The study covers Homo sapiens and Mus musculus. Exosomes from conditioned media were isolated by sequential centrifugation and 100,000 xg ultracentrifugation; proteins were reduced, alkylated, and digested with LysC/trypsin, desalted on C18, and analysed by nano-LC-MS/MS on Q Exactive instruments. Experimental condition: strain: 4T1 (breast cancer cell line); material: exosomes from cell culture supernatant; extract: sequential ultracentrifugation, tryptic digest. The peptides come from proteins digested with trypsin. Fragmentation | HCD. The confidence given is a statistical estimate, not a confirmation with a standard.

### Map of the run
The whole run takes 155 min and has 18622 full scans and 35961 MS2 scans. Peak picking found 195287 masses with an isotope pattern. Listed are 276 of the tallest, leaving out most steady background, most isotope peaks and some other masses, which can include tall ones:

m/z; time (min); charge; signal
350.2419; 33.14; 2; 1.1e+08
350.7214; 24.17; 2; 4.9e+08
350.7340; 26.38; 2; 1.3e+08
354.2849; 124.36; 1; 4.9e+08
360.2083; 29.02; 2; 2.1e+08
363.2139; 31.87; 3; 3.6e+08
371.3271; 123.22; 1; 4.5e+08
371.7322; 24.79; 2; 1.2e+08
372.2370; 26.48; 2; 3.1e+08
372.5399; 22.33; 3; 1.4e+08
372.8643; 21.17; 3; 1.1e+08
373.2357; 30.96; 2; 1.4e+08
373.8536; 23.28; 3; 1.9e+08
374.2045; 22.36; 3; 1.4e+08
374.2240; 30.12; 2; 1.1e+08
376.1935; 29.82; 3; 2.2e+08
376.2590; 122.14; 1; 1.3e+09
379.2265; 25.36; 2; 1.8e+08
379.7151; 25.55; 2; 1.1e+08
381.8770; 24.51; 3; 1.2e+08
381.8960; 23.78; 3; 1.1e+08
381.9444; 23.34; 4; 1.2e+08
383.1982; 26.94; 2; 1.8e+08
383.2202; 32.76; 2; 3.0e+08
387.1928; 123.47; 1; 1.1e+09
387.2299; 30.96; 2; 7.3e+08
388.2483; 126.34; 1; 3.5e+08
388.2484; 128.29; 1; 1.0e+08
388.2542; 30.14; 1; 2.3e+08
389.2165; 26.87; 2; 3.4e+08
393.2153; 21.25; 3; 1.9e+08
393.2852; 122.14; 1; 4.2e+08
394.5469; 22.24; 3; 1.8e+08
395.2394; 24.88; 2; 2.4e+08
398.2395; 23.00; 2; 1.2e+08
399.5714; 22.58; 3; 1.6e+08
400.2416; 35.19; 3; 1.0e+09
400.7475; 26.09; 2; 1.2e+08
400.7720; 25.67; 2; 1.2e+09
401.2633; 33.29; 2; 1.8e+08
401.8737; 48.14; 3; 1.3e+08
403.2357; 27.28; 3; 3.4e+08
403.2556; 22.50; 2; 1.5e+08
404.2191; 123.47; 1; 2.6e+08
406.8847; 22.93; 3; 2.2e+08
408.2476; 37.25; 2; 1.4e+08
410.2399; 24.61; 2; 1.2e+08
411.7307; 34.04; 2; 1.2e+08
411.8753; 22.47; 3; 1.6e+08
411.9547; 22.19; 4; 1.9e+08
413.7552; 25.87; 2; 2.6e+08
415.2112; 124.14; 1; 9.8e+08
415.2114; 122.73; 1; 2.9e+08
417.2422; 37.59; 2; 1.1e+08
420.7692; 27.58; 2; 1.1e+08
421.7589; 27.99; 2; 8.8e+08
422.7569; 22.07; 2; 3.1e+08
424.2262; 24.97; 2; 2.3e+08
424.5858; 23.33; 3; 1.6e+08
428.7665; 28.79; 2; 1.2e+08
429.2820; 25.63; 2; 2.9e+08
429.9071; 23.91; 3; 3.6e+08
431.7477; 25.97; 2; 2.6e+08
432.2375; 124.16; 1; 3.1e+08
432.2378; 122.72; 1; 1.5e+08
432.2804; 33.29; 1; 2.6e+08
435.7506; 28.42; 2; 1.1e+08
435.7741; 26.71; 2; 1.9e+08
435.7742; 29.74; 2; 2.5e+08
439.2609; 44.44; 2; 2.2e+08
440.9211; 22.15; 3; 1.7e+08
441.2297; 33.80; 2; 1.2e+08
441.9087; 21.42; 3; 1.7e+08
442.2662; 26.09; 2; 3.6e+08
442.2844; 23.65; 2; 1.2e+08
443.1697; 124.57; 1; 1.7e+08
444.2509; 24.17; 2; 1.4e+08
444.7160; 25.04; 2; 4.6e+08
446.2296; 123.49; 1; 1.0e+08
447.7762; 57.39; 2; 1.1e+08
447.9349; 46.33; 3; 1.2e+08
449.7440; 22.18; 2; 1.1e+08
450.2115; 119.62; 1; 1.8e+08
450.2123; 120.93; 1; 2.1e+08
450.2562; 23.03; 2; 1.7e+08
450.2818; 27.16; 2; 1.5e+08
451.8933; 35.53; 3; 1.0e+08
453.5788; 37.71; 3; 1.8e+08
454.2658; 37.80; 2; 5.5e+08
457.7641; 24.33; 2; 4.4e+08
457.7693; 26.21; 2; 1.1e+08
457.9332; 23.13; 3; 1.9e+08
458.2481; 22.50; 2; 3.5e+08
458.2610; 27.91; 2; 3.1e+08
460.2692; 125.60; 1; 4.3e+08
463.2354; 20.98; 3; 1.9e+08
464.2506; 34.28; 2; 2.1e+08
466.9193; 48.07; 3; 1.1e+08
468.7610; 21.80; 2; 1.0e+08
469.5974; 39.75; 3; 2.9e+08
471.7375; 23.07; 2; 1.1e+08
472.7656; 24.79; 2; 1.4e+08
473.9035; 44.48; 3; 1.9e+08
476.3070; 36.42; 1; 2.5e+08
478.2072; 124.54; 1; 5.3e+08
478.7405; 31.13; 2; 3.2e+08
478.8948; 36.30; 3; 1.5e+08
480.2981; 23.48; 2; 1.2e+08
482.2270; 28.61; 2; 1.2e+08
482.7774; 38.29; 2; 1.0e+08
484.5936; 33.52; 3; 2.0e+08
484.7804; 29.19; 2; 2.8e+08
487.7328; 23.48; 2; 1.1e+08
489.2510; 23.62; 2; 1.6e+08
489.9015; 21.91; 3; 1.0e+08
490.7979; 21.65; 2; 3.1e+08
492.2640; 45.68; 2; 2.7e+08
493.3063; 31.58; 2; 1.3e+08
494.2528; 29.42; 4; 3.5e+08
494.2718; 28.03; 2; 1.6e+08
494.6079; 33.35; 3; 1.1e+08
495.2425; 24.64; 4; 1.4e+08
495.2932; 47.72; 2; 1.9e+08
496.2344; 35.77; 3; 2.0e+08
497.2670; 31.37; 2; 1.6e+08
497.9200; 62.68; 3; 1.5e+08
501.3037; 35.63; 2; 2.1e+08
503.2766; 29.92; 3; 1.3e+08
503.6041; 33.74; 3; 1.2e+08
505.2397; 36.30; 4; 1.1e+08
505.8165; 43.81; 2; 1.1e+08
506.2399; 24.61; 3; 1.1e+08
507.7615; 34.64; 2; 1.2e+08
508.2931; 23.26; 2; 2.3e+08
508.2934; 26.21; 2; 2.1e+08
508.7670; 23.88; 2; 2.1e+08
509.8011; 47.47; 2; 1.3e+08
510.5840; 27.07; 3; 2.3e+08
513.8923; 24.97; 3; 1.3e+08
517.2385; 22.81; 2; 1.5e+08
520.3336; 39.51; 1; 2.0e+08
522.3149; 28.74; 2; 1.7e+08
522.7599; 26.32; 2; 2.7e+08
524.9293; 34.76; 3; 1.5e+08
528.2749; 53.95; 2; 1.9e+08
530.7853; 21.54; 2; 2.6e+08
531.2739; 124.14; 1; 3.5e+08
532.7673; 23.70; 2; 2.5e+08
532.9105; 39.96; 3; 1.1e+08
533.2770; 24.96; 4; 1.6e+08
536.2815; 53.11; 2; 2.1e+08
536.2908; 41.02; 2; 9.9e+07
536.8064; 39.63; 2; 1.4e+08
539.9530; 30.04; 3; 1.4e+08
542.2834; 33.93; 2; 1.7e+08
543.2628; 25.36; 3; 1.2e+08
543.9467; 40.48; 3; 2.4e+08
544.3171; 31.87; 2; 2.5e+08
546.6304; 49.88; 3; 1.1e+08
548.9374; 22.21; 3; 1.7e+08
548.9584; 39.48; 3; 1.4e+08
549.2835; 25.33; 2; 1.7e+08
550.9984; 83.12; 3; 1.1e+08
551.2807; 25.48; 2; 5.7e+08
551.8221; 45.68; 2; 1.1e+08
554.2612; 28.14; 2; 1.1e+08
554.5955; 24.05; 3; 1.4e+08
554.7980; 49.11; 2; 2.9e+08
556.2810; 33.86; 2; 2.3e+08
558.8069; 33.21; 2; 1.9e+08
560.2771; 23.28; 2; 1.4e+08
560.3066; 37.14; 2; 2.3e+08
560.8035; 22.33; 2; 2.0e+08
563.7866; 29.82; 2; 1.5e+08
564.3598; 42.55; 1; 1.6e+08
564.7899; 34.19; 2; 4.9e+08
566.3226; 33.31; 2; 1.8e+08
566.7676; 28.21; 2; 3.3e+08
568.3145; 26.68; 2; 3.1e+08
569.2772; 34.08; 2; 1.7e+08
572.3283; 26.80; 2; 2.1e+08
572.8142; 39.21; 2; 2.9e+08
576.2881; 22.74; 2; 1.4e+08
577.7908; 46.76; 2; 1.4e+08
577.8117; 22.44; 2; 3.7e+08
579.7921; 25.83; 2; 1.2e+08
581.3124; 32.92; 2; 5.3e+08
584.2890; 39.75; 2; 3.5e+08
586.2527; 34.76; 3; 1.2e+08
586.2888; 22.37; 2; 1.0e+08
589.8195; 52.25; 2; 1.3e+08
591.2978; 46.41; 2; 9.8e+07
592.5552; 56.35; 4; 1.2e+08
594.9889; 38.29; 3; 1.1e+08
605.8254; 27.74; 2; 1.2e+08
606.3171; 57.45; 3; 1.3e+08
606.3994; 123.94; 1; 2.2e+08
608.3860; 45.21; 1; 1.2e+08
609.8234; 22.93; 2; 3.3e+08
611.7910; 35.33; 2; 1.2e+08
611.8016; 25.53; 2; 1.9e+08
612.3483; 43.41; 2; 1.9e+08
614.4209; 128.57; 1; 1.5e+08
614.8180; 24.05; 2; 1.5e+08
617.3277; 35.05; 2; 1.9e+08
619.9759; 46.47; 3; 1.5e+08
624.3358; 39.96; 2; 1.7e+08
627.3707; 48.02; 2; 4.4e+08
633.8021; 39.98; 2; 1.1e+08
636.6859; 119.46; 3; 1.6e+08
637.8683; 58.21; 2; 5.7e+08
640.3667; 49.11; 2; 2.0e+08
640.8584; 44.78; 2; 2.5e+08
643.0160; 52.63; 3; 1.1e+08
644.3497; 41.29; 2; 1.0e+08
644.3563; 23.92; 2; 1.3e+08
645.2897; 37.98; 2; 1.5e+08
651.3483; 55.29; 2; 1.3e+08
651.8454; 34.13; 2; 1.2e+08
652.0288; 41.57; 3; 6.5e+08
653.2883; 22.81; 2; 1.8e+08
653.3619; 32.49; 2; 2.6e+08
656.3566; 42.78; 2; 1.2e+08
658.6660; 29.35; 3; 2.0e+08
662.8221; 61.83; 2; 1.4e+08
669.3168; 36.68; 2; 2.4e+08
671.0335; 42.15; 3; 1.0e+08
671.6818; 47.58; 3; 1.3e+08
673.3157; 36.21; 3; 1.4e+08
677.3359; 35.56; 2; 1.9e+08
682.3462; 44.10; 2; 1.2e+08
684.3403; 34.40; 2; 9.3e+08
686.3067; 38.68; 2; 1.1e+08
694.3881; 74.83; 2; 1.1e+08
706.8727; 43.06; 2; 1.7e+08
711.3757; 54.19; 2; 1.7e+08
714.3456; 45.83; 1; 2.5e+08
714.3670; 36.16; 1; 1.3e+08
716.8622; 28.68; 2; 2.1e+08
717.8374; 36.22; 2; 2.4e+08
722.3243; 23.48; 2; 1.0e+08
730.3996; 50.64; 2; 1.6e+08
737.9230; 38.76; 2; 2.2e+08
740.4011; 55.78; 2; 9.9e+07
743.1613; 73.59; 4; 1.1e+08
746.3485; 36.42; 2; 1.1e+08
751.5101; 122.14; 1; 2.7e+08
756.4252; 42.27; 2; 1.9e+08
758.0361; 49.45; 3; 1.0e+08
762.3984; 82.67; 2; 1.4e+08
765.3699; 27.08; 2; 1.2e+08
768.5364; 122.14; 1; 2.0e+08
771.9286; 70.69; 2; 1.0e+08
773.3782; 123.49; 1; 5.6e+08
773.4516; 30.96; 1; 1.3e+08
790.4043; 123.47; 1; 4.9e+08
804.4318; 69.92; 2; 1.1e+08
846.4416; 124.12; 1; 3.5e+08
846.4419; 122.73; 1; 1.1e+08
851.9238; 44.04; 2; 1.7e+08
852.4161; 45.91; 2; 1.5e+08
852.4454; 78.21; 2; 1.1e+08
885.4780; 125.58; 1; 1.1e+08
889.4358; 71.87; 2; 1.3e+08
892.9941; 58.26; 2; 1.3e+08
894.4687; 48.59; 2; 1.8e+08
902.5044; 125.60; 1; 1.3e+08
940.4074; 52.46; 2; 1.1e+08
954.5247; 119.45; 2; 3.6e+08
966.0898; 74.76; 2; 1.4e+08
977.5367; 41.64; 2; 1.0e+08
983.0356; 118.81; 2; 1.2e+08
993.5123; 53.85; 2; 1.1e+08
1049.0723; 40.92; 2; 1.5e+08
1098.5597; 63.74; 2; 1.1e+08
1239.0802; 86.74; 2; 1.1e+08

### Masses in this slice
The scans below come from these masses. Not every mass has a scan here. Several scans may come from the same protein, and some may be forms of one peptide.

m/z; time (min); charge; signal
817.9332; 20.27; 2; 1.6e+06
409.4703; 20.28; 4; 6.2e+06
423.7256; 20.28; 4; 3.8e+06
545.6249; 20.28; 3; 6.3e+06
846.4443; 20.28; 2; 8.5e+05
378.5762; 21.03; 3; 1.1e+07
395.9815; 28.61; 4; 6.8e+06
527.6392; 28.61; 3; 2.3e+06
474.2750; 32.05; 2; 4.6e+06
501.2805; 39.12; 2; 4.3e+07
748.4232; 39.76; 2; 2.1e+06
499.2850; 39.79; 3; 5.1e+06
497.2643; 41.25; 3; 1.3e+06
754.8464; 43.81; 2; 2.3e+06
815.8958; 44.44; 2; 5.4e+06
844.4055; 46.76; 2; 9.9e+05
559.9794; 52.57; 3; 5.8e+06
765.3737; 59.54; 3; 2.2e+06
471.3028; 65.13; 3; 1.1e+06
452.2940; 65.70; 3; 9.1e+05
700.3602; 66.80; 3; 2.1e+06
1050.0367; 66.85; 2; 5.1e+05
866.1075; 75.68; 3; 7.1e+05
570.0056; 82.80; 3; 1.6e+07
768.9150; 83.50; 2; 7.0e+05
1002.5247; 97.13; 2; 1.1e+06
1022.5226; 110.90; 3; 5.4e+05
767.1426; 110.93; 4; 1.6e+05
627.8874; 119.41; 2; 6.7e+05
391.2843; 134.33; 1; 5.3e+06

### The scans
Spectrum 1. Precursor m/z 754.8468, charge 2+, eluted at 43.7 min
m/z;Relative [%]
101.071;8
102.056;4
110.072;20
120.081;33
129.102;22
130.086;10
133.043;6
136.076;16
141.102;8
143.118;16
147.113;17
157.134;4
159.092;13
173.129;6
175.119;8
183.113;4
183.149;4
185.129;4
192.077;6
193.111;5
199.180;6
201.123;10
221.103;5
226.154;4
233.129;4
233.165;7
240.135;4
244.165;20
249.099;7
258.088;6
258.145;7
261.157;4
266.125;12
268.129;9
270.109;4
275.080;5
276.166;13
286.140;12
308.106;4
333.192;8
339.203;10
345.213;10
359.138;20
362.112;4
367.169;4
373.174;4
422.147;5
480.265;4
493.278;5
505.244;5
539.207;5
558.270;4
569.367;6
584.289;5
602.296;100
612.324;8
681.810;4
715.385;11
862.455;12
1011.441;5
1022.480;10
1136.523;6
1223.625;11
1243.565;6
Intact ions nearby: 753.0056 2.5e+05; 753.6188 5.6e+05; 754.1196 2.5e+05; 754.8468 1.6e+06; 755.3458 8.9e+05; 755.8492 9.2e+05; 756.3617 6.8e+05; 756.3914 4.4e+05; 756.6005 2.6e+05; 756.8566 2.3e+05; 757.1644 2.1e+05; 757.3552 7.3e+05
Peptide call: [+57.0215]-AHTMTDDVTFWK
ID confidence: 0.20
Not ruled out: AH[+57.0215]TMTDDVTFWK - 0.15; none of these - 0.65
Fragment matches (first sequence): 147.113 y1; 333.192 y2; 480.265 y3; 1243.565 y10; 266.125 b2; 367.169 b3; 129.102 y1-H2O; 130.086 y1-NH3; 681.810 y11-H2O²⁺; 101.071 a1; 110.072 imm H; 120.081 imm F; 159.092 imm W

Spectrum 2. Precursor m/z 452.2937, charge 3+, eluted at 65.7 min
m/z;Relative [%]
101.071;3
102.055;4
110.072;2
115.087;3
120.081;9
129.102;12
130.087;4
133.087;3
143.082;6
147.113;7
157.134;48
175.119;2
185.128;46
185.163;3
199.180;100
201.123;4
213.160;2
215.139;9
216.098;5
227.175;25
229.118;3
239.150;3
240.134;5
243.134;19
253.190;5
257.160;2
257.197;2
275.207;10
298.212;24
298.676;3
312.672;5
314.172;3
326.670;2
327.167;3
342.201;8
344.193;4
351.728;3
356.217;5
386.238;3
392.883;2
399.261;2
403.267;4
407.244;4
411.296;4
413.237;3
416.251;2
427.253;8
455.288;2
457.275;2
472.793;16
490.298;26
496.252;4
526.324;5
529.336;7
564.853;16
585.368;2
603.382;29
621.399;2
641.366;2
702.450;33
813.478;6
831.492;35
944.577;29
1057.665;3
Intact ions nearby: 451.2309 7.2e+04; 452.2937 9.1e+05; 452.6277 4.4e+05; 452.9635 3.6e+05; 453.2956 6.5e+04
Peptide call: LIALLEVLSQKK
ID confidence: 0.99
Not ruled out: nothing close
Fragment matches: 147.113 y1; 275.207 y2; 403.267 y3; 490.298 y4; 603.382 y5; 702.450 y6; 351.728 y6²⁺; 831.492 y7; 416.251 y7²⁺; 944.577 y8; 472.793 y8²⁺; 1057.665 y9; 529.336 y9²⁺; 564.853 y10²⁺; 621.399 y11²⁺; 227.175 b2; 298.212 b3; 411.296 b4; 129.102 y1-H2O; 130.087 y1-NH3; 257.197 y2-H2O; 386.238 y3-NH3; 585.368 y5-H2O; 813.478 y7-H2O; 407.244 y7-H2O²⁺; 199.180 a2; 157.134 int(IA-CO); 185.128 int(IA); 185.163 int(VL-CO); 201.123 int(LS); 213.160 int(VL); 215.139 int(LE-CO); 216.098 int(SQ); 229.118 int(EV); 243.134 int(LE); 257.160 int(QK); 342.201 int(LEV); 344.193 int(SQK); 356.217 int(LLE); 427.253 int(ALLE); 455.288 int(LLEV); 457.275 int(LSQK); 101.071 imm Q; 102.055 imm E

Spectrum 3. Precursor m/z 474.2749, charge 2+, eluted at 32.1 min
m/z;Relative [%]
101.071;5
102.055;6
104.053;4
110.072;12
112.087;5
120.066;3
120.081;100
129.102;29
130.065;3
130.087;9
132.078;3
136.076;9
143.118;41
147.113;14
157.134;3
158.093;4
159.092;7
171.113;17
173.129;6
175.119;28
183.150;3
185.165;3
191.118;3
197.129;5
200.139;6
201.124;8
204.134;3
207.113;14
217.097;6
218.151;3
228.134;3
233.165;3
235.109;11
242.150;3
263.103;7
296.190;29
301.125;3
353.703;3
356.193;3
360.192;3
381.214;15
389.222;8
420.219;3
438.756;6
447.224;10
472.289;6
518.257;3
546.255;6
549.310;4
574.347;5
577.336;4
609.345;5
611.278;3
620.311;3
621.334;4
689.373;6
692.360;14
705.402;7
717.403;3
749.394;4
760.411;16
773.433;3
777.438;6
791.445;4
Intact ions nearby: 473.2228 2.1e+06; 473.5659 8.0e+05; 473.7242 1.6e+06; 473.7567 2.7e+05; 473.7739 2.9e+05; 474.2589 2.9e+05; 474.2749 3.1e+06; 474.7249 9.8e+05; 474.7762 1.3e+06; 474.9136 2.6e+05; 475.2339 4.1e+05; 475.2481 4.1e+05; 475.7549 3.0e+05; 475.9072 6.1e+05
Peptide call: AVADFLRR
ID confidence: 0.95
Not ruled out: nothing close
Fragment matches: 175.119 y1; 296.190 y4²⁺; 353.703 y5²⁺; 777.438 y6; 389.222 y6²⁺; 438.756 y7²⁺; 171.113 b2; 242.150 b3; 773.433 b7; 158.093 y1-NH3; 574.347 y4-NH3; 689.373 y5-NH3; 760.411 y6-NH3; 143.118 a2; 235.109 int(DF-CO); 263.103 int(DF); 447.224 int(ADFL); 112.087 imm R-NH3; 120.081 imm F

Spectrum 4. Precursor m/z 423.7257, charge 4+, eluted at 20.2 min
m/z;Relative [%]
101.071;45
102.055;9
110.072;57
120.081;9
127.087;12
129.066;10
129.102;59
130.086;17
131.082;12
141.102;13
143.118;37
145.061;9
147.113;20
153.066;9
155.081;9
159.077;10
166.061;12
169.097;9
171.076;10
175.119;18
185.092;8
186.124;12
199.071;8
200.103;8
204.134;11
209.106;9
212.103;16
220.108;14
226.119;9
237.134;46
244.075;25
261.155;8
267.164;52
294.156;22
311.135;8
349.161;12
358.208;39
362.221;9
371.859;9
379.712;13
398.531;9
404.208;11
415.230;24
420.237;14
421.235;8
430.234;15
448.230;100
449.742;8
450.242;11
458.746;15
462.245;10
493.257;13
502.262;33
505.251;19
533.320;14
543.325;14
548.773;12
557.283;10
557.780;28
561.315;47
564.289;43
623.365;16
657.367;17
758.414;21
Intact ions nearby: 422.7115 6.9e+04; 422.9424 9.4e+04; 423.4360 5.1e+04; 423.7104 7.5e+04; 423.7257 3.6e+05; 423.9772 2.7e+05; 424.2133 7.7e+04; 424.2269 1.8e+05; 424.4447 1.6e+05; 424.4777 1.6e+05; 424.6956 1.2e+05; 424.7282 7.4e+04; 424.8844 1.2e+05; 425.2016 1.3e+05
Peptide call: VHGPGIQSGTTNK[+57.0215]PNK
ID confidence: 0.75
Not ruled out: none of these - 0.25
Fragment matches: 147.113 y1; 261.155 y2; 131.082 y2²⁺; 358.208 y3; 543.325 y4; 657.367 y5; 758.414 y6; 379.712 y6²⁺; 430.234 y7²⁺; 458.746 y8²⁺; 502.262 y9²⁺; 237.134 b2; 294.156 b3; 448.230 b5; 561.315 b6; 129.102 y1-H2O; 130.086 y1-NH3; 449.742 y8-H2O²⁺; 493.257 y9-H2O²⁺; 557.283 y10-H2O²⁺; 557.780 y10-NH3²⁺; 420.237 a5; 533.320 a6; 127.087 int(GP-CO); 145.061 int(SG); 155.081 int(GP); 159.077 int(GT); 212.103 int(PN); 349.161 int(HGPG); 101.071 imm Q; 110.072 imm H

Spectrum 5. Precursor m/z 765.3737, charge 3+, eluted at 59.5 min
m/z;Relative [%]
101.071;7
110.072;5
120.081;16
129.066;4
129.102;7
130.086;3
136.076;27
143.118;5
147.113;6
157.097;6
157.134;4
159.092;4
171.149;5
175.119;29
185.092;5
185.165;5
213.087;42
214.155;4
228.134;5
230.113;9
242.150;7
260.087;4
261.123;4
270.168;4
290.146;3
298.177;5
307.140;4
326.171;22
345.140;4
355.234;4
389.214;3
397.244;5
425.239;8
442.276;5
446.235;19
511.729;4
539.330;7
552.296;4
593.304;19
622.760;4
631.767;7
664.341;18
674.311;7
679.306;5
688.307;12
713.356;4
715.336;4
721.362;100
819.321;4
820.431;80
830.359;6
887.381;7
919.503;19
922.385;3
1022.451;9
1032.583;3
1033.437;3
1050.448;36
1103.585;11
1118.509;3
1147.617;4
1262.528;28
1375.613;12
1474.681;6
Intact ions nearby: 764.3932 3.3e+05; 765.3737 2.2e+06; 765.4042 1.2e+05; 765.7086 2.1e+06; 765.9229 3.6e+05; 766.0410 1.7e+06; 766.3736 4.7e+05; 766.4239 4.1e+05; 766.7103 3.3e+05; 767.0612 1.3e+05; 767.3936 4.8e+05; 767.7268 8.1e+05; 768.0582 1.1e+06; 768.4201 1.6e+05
Peptide call: GATDVDRN[+0.9840]GYPDLVVGAFGVDR
ID confidence: 0.98
Not ruled out: nothing close
Fragment matches: 175.119 y1; 290.146 y2; 389.214 y3; 446.235 y4; 593.304 y5; 664.341 y6; 721.362 y7; 820.431 y8; 919.503 y9; 1032.583 y10; 1147.617 y11; 129.066 b2; 230.113 b3; 345.140 b4; 715.336 b7; 830.359 b8; 887.381 b9; 1050.448 b10; 1262.528 b12; 631.767 b12²⁺; 1375.613 b13; 688.307 b13²⁺; 1474.681 b14; 622.760 b12-H2O²⁺; 679.306 b13-H2O²⁺; 101.071 a2; 1022.451 a10; 129.102 int(VG-CO); 157.097 int(VG); 185.092 int(PD-CO); 213.087 int(PD); 228.134 int(VGA); 261.123 int(YP); 326.171 int(PDL); 425.239 int(PDLV); 120.081 imm F; 136.076 imm Y

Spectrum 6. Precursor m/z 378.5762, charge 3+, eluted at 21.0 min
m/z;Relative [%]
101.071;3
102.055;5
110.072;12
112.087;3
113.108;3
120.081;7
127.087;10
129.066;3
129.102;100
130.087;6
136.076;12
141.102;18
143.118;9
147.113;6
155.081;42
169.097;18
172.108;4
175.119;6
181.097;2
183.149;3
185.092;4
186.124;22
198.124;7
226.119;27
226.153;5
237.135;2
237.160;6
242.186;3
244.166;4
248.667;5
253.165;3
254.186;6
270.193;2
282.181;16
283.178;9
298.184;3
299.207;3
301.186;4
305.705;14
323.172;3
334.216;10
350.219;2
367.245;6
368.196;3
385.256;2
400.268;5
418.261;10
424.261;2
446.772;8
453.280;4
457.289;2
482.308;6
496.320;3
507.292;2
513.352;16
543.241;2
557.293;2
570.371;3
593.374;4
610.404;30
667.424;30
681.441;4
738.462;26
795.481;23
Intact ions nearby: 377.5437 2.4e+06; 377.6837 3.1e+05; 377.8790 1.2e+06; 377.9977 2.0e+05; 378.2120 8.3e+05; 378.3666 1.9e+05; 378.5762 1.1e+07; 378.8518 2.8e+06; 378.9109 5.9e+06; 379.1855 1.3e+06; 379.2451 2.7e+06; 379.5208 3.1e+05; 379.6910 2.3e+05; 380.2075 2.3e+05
Peptide call: [+57.0215]-LKPGAPLRPK
ID confidence: 0.85
Not ruled out: none of these - 0.15
Fragment matches: 147.113 y1; 244.166 y2; 400.268 y3; 513.352 y4; 610.404 y5; 305.705 y5²⁺; 681.441 y6; 738.462 y7; 418.261 y8²⁺; 482.308 y9²⁺; 299.207 b2; 453.280 b4; 129.102 y1-H2O; 130.087 y1-NH3; 226.153 y2-H2O; 496.320 y4-NH3; 248.667 y4-NH3²⁺; 593.374 y5-NH3; 282.181 b2-NH3; 141.102 b2-H2O²⁺; 507.292 b5-NH3; 143.118 a1; 226.119 int(PGA); 283.178 int(KPG); 323.172 int(PGAP); 367.245 int(PLR); 112.087 imm R-NH3

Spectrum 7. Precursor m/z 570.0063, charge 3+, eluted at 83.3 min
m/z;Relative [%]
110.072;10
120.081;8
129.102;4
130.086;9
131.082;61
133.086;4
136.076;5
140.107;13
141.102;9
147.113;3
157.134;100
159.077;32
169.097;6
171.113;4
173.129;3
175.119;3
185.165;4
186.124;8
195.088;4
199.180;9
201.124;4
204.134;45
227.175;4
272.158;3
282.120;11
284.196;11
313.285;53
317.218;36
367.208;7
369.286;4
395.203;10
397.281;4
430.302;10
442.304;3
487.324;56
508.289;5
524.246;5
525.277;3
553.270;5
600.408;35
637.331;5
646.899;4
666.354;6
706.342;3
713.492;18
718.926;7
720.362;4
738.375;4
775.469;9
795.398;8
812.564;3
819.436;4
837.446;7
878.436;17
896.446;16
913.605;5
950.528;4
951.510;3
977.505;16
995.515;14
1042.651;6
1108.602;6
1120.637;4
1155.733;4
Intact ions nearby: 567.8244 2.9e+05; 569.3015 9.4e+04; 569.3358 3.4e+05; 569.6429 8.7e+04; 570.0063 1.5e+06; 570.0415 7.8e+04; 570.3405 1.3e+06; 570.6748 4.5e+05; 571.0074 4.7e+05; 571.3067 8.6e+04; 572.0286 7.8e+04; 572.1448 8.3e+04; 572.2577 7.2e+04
Peptide call: YVPVKGDHVIGIVIAK
ID confidence: 0.40
Not ruled out: none of these - 0.60
Fragment matches: 147.113 y1; 430.302 y4; 600.408 y6; 713.492 y7; 812.564 y8; 896.446 b8; 995.515 b9; 1108.602 b10; 129.102 y1-H2O; 130.086 y1-NH3; 201.124 y2-NH3; 878.436 b8-H2O; 977.505 b9-H2O; 284.196 int(IGI); 397.281 int(IVIA); 110.072 imm H; 136.076 imm Y

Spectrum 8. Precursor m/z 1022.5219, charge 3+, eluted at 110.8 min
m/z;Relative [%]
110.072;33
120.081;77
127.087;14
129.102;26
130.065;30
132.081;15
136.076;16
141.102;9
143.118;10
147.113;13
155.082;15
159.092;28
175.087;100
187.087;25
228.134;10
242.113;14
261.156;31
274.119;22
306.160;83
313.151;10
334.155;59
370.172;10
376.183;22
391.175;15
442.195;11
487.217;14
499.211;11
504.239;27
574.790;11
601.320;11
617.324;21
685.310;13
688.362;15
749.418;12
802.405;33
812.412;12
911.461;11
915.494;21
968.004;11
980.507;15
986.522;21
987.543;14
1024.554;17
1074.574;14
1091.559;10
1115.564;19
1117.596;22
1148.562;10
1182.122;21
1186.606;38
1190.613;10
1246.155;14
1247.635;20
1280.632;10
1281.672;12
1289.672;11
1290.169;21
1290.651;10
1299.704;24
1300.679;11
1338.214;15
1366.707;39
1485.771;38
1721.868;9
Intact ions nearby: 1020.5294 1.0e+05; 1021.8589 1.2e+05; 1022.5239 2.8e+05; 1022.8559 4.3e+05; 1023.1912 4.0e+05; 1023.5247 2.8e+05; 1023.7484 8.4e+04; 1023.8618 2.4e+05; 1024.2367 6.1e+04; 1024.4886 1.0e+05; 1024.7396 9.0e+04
Peptide call: FWGPSGAESVIGGVHVWLAEAINALQDNK
ID confidence: 0.99
Not ruled out: nothing close
Fragment matches: 147.113 y1; 261.156 y2; 376.183 y3; 504.239 y4; 617.324 y5; 688.362 y6; 802.405 y7; 915.494 y8; 986.522 y9; 1115.564 y10; 1186.606 y11; 1299.704 y12; 1485.771 y13; 1721.868 y15; 968.004 y18²⁺; 1024.554 y19²⁺; 1117.596 y21²⁺; 1182.122 y22²⁺; 1246.155 y24²⁺; 1289.672 y25²⁺; 1338.214 y26²⁺; 1366.707 y27²⁺; 334.155 b2; 391.175 b3; 1281.672 b25²⁺; 129.102 y1-H2O; 487.217 y4-NH3; 685.310 b7-H2O; 306.160 a2; 127.087 int(GP-CO); 155.082 int(GP); 228.134 int(IN); 242.113 int(GPS); 313.151 int(PSGA); 442.195 int(PSGAE); 110.072 imm H; 120.081 imm F; 159.092 imm W; 1290.169 y25²⁺ M+1

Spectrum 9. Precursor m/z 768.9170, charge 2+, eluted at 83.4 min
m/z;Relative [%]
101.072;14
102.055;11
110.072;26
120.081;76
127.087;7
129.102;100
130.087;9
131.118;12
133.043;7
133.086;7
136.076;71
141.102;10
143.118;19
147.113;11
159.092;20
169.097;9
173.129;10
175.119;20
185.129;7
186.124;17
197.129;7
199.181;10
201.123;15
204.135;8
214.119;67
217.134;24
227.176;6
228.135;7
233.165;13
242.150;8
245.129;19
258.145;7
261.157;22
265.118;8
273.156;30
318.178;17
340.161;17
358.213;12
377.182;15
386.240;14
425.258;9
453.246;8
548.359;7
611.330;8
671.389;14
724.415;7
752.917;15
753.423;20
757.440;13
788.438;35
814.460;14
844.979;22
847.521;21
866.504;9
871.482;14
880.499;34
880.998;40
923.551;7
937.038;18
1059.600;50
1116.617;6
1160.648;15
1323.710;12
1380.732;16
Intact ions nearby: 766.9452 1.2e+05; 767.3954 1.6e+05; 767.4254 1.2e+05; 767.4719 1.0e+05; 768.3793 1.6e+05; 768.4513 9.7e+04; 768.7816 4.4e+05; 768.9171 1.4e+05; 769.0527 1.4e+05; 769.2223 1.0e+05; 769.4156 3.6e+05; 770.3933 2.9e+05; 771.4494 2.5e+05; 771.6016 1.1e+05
Peptide call: [+57.0215]-VGYTPDWIFLLR
ID confidence: 0.85
Not ruled out: none of these - 0.15
Fragment matches: 175.119 y1; 548.359 y4; 847.521 y6; 1059.600 y8; 1160.648 y9; 1323.710 y10; 1380.732 y11; 214.119 b2; 377.182 b3; 129.102 a1; 186.124 a2; 199.181 int(LL-CO); 227.176 int(LL); 265.118 int(YT); 120.081 imm F; 136.076 imm Y; 159.092 imm W

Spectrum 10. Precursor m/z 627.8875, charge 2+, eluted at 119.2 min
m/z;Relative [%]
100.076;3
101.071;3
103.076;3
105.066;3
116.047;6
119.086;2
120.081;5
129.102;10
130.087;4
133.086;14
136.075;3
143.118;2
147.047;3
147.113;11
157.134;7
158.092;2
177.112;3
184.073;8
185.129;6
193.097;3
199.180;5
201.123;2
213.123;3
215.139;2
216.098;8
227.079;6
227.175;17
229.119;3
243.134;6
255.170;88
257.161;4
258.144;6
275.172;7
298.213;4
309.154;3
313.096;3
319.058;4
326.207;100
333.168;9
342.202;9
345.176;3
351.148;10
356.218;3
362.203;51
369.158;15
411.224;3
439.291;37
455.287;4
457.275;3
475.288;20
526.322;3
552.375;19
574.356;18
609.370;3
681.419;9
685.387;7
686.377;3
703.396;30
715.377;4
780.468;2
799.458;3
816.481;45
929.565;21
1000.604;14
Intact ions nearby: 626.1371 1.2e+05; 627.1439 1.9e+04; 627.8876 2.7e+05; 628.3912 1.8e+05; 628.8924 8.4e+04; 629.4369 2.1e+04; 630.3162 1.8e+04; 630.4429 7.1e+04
Peptide call: [+27.9949]-LIALLEVLSQK
ID confidence: 0.90
Not ruled out: nothing close
Fragment matches: 147.113 y1; 275.172 y2; 362.203 y3; 475.288 y4; 574.356 y5; 703.396 y6; 816.481 y7; 929.565 y8; 1000.604 y9; 255.170 b2; 326.207 b3; 439.291 b4; 552.375 b5; 681.419 b6; 129.102 y1-H2O; 130.087 y1-NH3; 257.161 y2-H2O; 258.144 y2-NH3; 345.176 y3-NH3; 457.275 y4-H2O; 685.387 y6-H2O; 686.377 y6-NH3; 799.458 y7-NH3; 227.175 a2; 298.213 a3; 157.134 int(IA-CO); 185.129 int(IA); 201.123 int(LS); 215.139 int(LE-CO); 216.098 int(SQ); 229.119 int(EV); 243.134 int(LE); 342.202 int(LEV); 356.218 int(LLE); 455.287 int(LLEV); 101.071 imm Q

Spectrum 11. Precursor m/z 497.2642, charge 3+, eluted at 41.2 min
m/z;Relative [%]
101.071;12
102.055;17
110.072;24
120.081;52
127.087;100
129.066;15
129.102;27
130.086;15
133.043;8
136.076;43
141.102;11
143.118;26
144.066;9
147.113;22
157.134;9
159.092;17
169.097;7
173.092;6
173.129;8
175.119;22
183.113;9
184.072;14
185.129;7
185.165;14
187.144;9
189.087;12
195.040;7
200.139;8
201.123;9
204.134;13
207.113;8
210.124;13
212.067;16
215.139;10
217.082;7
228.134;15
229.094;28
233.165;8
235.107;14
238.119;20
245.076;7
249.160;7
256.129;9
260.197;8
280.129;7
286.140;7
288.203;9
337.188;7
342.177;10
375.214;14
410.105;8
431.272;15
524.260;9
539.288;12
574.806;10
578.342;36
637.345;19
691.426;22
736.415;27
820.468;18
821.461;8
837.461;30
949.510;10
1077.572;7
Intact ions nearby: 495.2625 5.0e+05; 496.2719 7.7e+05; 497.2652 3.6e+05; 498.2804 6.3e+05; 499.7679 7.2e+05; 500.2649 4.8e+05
Peptide call: unknown

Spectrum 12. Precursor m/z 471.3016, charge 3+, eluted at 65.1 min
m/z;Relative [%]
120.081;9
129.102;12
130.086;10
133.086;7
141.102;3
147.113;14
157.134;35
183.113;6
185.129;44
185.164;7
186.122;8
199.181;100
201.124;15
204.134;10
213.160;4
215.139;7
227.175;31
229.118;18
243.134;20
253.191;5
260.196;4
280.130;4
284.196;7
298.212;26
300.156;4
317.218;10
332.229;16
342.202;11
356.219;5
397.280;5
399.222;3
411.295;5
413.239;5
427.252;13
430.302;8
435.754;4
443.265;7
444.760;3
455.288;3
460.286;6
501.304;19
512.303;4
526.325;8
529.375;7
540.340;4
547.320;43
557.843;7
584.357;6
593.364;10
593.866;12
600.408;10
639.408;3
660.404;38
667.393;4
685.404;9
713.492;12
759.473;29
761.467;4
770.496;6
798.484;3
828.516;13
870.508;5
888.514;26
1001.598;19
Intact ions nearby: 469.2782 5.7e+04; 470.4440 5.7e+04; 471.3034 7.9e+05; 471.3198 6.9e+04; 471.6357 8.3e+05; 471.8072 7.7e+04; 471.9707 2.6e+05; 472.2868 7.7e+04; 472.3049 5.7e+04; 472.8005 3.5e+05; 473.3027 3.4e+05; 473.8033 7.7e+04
Compared with scan 2, this peptide measures about 57.02 Da heavier. Shared peaks include that scan's b2, b3, b4 and y1. Shifted by that mass: that scan's y2 to 332.229, y3 to 460.286, y4 to 547.320, y5 to 660.404, y6 to 759.473.
Peptide call: LIALLEVLSQK[+57.0215]K
ID confidence: 0.75
Not ruled out: none of these - 0.25
Fragment matches: 147.113 y1; 332.229 y2; 460.286 y3; 547.320 y4; 660.404 y5; 759.473 y6; 888.514 y7; 444.760 y7²⁺; 1001.598 y8; 501.304 y8²⁺; 557.843 y9²⁺; 593.364 y10²⁺; 227.175 b2; 298.212 b3; 411.295 b4; 129.102 y1-H2O; 130.086 y1-NH3; 443.265 y3-NH3; 870.508 y7-H2O; 435.754 y7-H2O²⁺; 584.357 y10-H2O²⁺; 199.181 a2; 157.134 int(IA-CO); 183.113 int(LS-H2O); 185.129 int(IA); 185.164 int(VL-CO); 201.124 int(LS); 213.160 int(VL); 215.139 int(LE-CO); 229.118 int(EV); 243.134 int(LE); 342.202 int(LEV); 356.219 int(LLE); 427.252 int(ALLE); 455.288 int(LLEV); 593.866 y10²⁺ M+1

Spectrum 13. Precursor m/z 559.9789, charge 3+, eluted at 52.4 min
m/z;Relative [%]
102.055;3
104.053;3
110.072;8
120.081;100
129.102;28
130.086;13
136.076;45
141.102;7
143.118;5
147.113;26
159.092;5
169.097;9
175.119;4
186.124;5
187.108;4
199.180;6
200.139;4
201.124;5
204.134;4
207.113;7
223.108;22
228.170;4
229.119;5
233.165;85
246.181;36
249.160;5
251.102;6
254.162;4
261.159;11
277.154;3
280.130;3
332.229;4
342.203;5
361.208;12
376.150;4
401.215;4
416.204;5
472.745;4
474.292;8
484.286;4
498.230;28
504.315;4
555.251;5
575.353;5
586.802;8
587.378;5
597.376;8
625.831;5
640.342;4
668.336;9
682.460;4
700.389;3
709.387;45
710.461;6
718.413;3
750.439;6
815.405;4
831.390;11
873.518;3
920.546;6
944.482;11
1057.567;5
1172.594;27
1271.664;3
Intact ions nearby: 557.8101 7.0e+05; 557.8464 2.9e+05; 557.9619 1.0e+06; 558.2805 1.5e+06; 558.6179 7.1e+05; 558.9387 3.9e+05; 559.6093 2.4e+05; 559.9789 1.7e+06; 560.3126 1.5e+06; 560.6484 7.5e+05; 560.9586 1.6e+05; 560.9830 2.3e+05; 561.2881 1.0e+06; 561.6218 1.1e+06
Peptide call: FIPREN[+0.9840]GIYLIDVK
ID confidence: 0.90
Not ruled out: nothing close
Fragment matches: 147.113 y1; 246.181 y2; 361.208 y3; 474.292 y4; 587.378 y5; 750.439 y6; 920.546 y8; 709.387 y12²⁺; 261.159 b2; 815.405 b7; 129.102 y1-H2O; 130.086 y1-NH3; 228.170 y2-H2O; 233.165 a2; 201.124 int(ID-CO); 229.119 int(ID); 249.160 int(IY-CO); 254.162 int(PR); 277.154 int(IY); 342.203 int(LID); 498.230 int(PREN[+0.9840]); 555.251 int(PREN[+0.9840]G); 668.336 int(PREN[+0.9840]GI); 102.055 imm E; 120.081 imm F; 136.076 imm Y

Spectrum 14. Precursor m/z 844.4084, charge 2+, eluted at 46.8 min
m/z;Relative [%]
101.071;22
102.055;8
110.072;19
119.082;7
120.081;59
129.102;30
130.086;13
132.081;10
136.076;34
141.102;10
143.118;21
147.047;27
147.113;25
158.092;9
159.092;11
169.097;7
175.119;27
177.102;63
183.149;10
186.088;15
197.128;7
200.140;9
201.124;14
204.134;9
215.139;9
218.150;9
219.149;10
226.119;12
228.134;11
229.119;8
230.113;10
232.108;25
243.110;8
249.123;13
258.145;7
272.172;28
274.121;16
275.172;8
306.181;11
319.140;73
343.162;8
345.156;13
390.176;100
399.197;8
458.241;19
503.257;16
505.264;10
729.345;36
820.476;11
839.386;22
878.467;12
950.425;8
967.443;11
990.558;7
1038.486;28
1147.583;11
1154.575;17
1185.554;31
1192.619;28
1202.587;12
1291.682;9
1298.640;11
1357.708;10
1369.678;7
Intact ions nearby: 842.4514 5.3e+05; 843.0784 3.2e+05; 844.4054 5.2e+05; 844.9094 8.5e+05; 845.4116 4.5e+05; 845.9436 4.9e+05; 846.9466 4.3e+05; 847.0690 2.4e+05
Peptide call: [+57.0215]-FNALFAQGNYSEAAK
ID confidence: 0.75
Not ruled out: none of these - 0.25
Fragment matches: 147.113 y1; 218.150 y2; 505.264 y5; 839.386 y8; 967.443 y9; 1038.486 y10; 1185.554 y11; 1298.640 y12; 1369.678 y13; 319.140 b2; 390.176 b3; 503.257 b4; 129.102 y1-H2O; 130.086 y1-NH3; 200.140 y2-H2O; 201.124 y2-NH3; 950.425 y9-NH3; 177.102 a1; 158.092 int(NA-CO); 186.088 int(NA); 101.071 imm Q; 102.055 imm E; 120.081 imm F; 136.076 imm Y

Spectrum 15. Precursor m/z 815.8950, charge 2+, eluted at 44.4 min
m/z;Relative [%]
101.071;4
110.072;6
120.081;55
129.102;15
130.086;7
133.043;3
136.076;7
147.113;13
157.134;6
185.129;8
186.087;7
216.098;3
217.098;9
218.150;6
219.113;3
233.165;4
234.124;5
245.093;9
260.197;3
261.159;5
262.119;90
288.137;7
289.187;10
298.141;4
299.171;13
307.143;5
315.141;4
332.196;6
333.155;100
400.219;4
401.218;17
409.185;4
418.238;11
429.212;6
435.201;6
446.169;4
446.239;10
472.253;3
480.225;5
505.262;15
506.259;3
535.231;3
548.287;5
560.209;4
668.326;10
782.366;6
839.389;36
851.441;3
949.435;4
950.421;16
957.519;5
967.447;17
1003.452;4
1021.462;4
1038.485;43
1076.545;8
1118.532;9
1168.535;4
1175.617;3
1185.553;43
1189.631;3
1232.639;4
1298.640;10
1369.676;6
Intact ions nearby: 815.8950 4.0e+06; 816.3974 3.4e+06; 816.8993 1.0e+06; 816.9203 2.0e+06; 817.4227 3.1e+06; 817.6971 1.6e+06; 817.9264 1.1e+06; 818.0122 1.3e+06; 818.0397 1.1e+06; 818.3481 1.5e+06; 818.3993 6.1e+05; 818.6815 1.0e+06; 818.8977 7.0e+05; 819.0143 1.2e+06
Peptide call: FNALFAQGNYSEAAK
ID confidence: 0.99
Not ruled out: nothing close
Fragment matches: 147.113 y1; 218.150 y2; 289.187 y3; 505.262 y5; 668.326 y6; 782.366 y7; 839.389 y8; 967.447 y9; 1038.485 y10; 1185.553 y11; 1298.640 y12; 1369.676 y13; 262.119 b2; 333.155 b3; 446.239 b4; 129.102 y1-H2O; 130.086 y1-NH3; 400.219 y4-H2O; 949.435 y9-H2O; 950.421 y9-NH3; 1021.462 y10-NH3; 1168.535 y11-NH3; 245.093 b2-NH3; 315.141 b3-H2O; 429.212 b4-NH3; 234.124 a2; 157.134 int(AL-CO); 185.129 int(AL); 186.087 int(NA); 219.113 int(FA); 233.165 int(LF-CO); 261.159 int(LF); 299.171 int(NAL); 332.196 int(ALF); 101.071 imm Q; 120.081 imm F; 136.076 imm Y

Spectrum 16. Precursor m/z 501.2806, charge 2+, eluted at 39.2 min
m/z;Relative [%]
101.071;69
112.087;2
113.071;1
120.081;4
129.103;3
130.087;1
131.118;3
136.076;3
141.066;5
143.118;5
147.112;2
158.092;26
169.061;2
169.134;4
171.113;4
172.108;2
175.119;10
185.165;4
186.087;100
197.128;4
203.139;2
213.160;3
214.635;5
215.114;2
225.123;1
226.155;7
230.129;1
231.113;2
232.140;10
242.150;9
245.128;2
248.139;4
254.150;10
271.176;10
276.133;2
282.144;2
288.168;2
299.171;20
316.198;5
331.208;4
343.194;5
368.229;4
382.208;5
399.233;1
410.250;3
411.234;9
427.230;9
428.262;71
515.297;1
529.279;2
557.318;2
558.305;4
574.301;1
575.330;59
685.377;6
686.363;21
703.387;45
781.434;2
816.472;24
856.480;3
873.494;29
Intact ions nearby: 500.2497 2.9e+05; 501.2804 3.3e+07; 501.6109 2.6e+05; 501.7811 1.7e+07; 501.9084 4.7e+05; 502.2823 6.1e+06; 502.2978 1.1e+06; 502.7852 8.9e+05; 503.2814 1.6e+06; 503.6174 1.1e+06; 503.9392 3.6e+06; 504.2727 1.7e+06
Peptide call: no reliable match

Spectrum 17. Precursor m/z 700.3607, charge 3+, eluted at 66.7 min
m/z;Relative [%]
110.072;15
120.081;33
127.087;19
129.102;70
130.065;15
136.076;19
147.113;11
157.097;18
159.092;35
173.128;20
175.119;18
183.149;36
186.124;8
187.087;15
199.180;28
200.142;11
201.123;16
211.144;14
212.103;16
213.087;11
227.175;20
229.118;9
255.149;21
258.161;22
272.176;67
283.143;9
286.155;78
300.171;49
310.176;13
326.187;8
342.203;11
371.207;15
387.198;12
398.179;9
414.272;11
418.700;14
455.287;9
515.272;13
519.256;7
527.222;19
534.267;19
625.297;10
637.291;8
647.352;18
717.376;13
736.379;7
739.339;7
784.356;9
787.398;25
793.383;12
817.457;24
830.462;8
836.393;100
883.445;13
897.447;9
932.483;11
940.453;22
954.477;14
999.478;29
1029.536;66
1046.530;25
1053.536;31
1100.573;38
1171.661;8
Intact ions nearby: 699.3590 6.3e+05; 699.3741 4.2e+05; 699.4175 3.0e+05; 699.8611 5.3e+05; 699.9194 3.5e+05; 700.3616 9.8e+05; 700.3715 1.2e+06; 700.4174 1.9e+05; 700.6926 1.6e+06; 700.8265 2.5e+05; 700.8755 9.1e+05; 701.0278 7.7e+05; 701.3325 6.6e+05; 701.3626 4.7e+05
Peptide call: GVSSPDHIFLPIPNWEYK
ID confidence: 0.99
Not ruled out: nothing close
Fragment matches: 147.113 y1; 310.176 y2; 625.297 y4; 739.339 y5; 836.393 y6; 418.700 y6²⁺; 1046.530 y8; 157.097 b2; 793.383 b8; 940.453 b9; 1053.536 b10; 129.102 a2; 398.179 int(PNW); 527.222 int(PNWE); 110.072 imm H; 120.081 imm F; 136.076 imm Y; 159.092 imm W
Probably co-isolated: WLAPDGLIFPDR [z=2] - 175.119 y1; 300.171 b2; 371.207 b3; 387.198 y3; 534.267 y4; 647.352 y5; 817.457 y7; 932.483 y8; 1029.536 y9; 1100.573 y10

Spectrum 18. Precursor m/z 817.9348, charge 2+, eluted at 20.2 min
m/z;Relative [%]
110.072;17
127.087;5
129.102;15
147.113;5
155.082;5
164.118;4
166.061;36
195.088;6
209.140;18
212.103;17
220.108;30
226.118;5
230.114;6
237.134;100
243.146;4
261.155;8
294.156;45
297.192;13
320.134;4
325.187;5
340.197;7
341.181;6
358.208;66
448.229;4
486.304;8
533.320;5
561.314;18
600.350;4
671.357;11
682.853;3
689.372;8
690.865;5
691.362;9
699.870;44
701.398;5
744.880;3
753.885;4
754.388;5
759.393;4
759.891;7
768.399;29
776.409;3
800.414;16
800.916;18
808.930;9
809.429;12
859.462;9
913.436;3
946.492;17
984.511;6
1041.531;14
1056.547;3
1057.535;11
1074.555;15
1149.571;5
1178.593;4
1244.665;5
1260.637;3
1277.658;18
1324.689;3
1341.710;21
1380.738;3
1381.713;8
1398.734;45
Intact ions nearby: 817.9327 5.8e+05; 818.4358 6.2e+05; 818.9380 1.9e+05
Peptide call: VHGPGIQSGTTNKPNK
ID confidence: 0.99
Not ruled out: nothing close
Fragment matches: 147.113 y1; 261.155 y2; 358.208 y3; 486.304 y4; 600.350 y5; 701.398 y6; 859.462 y8; 946.492 y9; 1074.555 y10; 1244.665 y12; 1341.710 y13; 671.357 y13²⁺; 1398.734 y14; 699.870 y14²⁺; 768.399 y15²⁺; 237.134 b2; 294.156 b3; 448.229 b5; 561.314 b6; 689.372 b7; 776.409 b8; 1149.571 b12; 1277.658 b13; 744.880 b15²⁺; 129.102 y1-H2O; 243.146 y2-H2O; 340.197 y3-H2O; 341.181 y3-NH3; 1056.547 y10-H2O; 1057.535 y10-NH3; 1324.689 y13-NH3; 1381.713 y14-NH3; 690.865 y14-H2O²⁺; 691.362 y14-NH3²⁺; 759.891 y15-NH3²⁺; 1260.637 b13-NH3; 209.140 a2; 533.320 a6; 808.930 prec-H2O²⁺; 127.087 int(GP-CO); 155.082 int(GP); 195.088 int(HG); 212.103 int(PN); 325.187 int(GPGI); 110.072 imm H; 809.429 prec-H2O²⁺ M+1

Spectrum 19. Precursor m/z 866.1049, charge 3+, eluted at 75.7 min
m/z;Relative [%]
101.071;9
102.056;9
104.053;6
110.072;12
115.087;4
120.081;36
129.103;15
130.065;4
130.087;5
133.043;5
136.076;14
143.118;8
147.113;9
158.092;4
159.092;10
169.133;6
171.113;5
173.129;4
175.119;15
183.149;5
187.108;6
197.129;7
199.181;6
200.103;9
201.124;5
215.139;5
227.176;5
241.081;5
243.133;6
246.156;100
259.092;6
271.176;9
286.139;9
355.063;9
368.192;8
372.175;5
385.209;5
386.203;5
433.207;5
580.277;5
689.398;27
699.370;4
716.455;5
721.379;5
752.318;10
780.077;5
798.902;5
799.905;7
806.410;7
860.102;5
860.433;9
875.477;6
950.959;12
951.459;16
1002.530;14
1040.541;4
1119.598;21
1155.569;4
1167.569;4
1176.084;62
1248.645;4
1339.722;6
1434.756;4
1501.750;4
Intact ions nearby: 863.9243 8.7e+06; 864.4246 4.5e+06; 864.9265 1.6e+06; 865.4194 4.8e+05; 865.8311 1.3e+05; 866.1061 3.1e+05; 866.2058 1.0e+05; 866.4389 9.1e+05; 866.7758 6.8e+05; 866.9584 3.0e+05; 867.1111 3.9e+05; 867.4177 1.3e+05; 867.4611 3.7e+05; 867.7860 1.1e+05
Peptide call: [+42.0106]-SELEQLRQEAEQLRNQIQDAR
ID confidence: 0.90
Not ruled out: nothing close
Fragment matches: 175.119 y1; 246.156 y2; 721.379 y12²⁺; 780.077 y19³⁺; 259.092 b2; 372.175 b3; 1155.569 b9; 798.902 b13²⁺; 1176.084 b19²⁺; 158.092 y1-NH3; 241.081 b2-H2O; 1167.569 b19-NH3²⁺; 102.056 a1; 860.102 prec-H2O³⁺; 860.433 prec-NH3³⁺; 101.071 imm Q

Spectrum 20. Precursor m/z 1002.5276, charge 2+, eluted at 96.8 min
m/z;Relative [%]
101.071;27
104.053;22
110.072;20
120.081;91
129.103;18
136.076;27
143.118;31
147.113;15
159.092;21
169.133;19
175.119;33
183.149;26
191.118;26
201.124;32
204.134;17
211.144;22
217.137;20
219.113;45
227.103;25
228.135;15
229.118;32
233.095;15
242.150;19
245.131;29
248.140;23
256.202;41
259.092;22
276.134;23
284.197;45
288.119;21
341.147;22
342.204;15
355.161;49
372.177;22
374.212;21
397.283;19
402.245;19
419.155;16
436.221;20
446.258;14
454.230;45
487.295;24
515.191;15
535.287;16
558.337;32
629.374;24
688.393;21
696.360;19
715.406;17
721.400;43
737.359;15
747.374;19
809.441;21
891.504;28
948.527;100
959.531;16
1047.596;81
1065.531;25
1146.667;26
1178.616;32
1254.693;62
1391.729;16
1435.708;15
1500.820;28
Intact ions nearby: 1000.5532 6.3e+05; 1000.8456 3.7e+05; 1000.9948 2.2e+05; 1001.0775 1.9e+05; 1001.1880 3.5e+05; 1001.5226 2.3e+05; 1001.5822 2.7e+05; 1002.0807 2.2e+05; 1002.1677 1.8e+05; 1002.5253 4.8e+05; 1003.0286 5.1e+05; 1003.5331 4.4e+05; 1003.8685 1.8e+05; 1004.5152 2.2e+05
Peptide call: AFMTADLPNELIELLE[+57.0215]K
ID confidence: 0.30
Not ruled out: none of these - 0.70
Fragment matches: 147.113 y1; 446.258 y3; 688.393 y5; 1254.693 y10; 219.113 b2; 129.103 y1-H2O; 191.118 a2; 104.053 imm M; 120.081 imm F

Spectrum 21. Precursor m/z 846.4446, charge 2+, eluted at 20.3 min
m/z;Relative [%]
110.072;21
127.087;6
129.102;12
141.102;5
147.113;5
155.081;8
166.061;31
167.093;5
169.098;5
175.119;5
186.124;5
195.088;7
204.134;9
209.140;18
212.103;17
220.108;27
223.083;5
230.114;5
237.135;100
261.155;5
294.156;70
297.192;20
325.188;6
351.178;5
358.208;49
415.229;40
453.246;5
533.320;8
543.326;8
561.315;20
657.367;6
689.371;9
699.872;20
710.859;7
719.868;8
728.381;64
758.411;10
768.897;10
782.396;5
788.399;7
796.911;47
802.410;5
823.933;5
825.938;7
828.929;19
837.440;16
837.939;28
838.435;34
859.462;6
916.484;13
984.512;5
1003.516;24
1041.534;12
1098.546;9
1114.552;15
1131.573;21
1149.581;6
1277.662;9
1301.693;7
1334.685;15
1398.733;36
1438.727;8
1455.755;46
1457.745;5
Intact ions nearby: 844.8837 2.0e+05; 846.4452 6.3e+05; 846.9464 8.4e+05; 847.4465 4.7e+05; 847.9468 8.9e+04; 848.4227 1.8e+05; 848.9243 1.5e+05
Compared with scan 18, the neutral mass is about 57.02 Da heavier. Shared peaks include scan 18's b2, b3, b6, b7, y1, y2 and y3. Shifted by that mass: that scan's b13 to 1334.685, y4 to 543.326, y5 to 657.367, y6 to 758.411, y8 to 916.484.
Peptide call: VHGPGIQSGTTNK[+57.0215]PNK
ID confidence: 0.75
Not ruled out: none of these - 0.25
Fragment matches: 147.113 y1; 261.155 y2; 358.208 y3; 543.326 y4; 657.367 y5; 758.411 y6; 859.462 y7; 916.484 y8; 1003.516 y9; 1131.573 y10; 1398.733 y13; 699.872 y13²⁺; 1455.755 y14; 728.381 y14²⁺; 796.911 y15²⁺; 237.135 b2; 294.156 b3; 561.315 b6; 689.371 b7; 1334.685 b13; 129.102 y1-H2O; 1114.552 y10-NH3; 1438.727 y14-NH3; 719.868 y14-NH3²⁺; 788.399 y15-NH3²⁺; 209.140 a2; 533.320 a6; 837.440 prec-H2O²⁺; 837.939 prec-NH3²⁺; 127.087 int(GP-CO); 155.081 int(GP); 167.093 int(HG-CO); 195.088 int(HG); 212.103 int(PN); 325.188 int(GPGI); 110.072 imm H; 838.435 prec-NH3²⁺ M+1

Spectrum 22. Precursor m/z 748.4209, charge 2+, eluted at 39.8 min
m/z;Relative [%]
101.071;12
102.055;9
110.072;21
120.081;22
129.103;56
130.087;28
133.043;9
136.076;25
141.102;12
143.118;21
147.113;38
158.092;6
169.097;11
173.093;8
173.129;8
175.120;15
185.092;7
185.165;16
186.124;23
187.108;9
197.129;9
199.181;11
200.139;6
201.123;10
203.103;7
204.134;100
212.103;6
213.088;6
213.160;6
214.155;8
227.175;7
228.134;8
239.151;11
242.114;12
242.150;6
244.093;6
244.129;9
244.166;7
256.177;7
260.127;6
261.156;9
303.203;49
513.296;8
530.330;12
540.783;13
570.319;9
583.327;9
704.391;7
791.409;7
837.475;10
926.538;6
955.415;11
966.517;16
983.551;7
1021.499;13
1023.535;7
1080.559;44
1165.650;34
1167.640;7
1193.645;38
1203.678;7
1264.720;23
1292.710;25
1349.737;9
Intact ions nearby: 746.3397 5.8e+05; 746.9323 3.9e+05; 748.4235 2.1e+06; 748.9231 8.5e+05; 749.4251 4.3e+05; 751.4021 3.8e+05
Peptide call: VRAWGPGLEGGIVGK
ID confidence: 0.99
Not ruled out: nothing close
Fragment matches: 147.113 y1; 204.134 y2; 303.203 y3; 530.330 y6; 926.538 y10; 983.551 y11; 256.177 b2; 513.296 b4; 570.319 b5; 837.475 b8; 966.517 b9; 1023.535 b10; 1080.559 b11; 540.783 b11²⁺; 1193.645 b12; 1292.710 b13; 1349.737 b14; 129.103 y1-H2O; 130.087 y1-NH3; 186.124 y2-H2O; 187.108 y2-NH3; 239.151 b2-NH3; 1165.650 a12; 1264.720 a13; 185.165 int(IV-CO); 212.103 int(GPG); 213.160 int(IV); 228.134 int(GGI); 244.093 int(EGG); 102.055 imm E

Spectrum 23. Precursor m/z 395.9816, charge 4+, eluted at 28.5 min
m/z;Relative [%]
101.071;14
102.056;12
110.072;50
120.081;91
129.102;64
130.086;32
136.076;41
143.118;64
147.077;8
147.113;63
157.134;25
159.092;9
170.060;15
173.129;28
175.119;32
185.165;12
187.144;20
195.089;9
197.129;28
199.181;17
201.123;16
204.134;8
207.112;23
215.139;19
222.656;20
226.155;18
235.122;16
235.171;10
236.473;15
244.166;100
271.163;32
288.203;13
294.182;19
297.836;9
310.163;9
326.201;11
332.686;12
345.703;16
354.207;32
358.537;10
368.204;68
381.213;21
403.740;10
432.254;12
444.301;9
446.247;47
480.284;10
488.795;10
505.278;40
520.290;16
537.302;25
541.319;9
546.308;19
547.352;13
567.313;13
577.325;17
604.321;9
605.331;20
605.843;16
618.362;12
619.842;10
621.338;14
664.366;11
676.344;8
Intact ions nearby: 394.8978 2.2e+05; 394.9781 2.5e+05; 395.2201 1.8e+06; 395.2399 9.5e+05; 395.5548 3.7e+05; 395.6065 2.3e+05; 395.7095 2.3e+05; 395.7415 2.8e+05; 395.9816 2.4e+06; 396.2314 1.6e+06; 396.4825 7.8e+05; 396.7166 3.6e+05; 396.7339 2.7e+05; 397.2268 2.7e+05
Peptide call: RLRN[+0.9840]GHVGISFVPK
ID confidence: 0.98
Not ruled out: nothing close
Fragment matches: 147.113 y1; 244.166 y2; 541.319 b4; 271.163 b4²⁺; 368.204 b6²⁺; 446.247 b8²⁺; 297.836 b8³⁺; 546.308 b10²⁺; 619.842 b11²⁺; 129.102 y1-H2O; 130.086 y1-NH3; 226.155 y2-H2O; 537.302 b10-H2O²⁺; 110.072 imm H; 120.081 imm F

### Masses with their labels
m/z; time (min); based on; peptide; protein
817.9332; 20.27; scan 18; VHGPGIQSGTTNKPNK; Flna
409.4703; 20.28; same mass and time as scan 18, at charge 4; VHGPGIQSGTTNKPNK; Flna
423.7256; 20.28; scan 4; VHGPGIQSGTTNK[+57.0215]PNK (uncertain); Flna, if the peptide is right
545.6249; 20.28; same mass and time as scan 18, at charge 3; VHGPGIQSGTTNKPNK; Flna
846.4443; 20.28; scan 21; VHGPGIQSGTTNK[+57.0215]PNK (uncertain); Flna, if the peptide is right
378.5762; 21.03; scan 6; [+57.0215]-LKPGAPLRPK; Flna
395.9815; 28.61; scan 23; RLRN[+0.9840]GHVGISFVPK; Flna
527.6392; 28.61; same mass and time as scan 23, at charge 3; RLRN[+0.9840]GHVGISFVPK; Flna
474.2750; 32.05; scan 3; AVADFLRR; Cpb2
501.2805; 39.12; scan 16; no label; -
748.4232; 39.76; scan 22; VRAWGPGLEGGIVGK; Flna
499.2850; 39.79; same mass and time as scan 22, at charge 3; VRAWGPGLEGGIVGK; Flna
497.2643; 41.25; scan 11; no label; -
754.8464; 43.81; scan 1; [+57.0215]-AHTMTDDVTFWK (only a guess); Cltc, if the peptide is right
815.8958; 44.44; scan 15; FNALFAQGNYSEAAK; Cltc
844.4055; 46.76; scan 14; [+57.0215]-FNALFAQGNYSEAAK (uncertain); Cltc, if the peptide is right
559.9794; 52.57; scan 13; FIPREN[+0.9840]GIYLIDVK; Flna
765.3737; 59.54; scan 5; GATDVDRN[+0.9840]GYPDLVVGAFGVDR; Itgav
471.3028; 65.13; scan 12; LIALLEVLSQK[+57.0215]K (uncertain); Flna, if the peptide is right
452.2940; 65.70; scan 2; LIALLEVLSQKK; Flna
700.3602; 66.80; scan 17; GVSSPDHIFLPIPNWEYK; Itgav
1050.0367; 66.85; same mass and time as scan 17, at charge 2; GVSSPDHIFLPIPNWEYK; Itgav
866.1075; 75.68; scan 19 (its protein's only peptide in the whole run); [+42.0106]-SELEQLRQEAEQLRNQIQDAR; Gnb4 (rests on one peptide)
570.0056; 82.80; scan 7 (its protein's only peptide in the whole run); YVPVKGDHVIGIVIAK (only a guess); Exosc3, if the peptide is right (rests on one peptide)
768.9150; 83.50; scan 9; [+57.0215]-VGYTPDWIFLLR; Cltc (or a close relative)
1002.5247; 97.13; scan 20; AFMTADLPNELIELLE[+57.0215]K (only a guess); Cltc (or a close relative), if the peptide is right
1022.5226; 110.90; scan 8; FWGPSGAESVIGGVHVWLAEAINALQDNK; Gpc1
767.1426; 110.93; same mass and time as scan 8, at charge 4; FWGPSGAESVIGGVHVWLAEAINALQDNK; Gpc1
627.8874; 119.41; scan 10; [+27.9949]-LIALLEVLSQK; Flna (or a close relative)
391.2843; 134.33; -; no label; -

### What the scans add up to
- Scans 2, 6, 10, 13, 18, 22 and 23: 7 peptides of Filamin-A (Flna, Q8BTM8). These scans cover residues 77-88, 269-278, 579-593, 1360-1375, 2001-2014 and 2392-2405 of its 2647 residues. 1 of the peptides could also come from a close relative. Scans 4, 12 and 21 may belong here too.
- Scans 5 and 17: 2 peptides of Integrin alpha-V (Itgav, P43406). These scans cover residues 440-461 and 776-793 of its 1044 residues.
- Scans 9 and 15: 2 peptides of Clathrin heavy chain 1 (Cltc, Q68FD5). These scans cover residues 368-382 and 508-519 of its 1675 residues. 1 of the peptides could also come from a close relative. Scans 1, 14 and 20 may belong here too.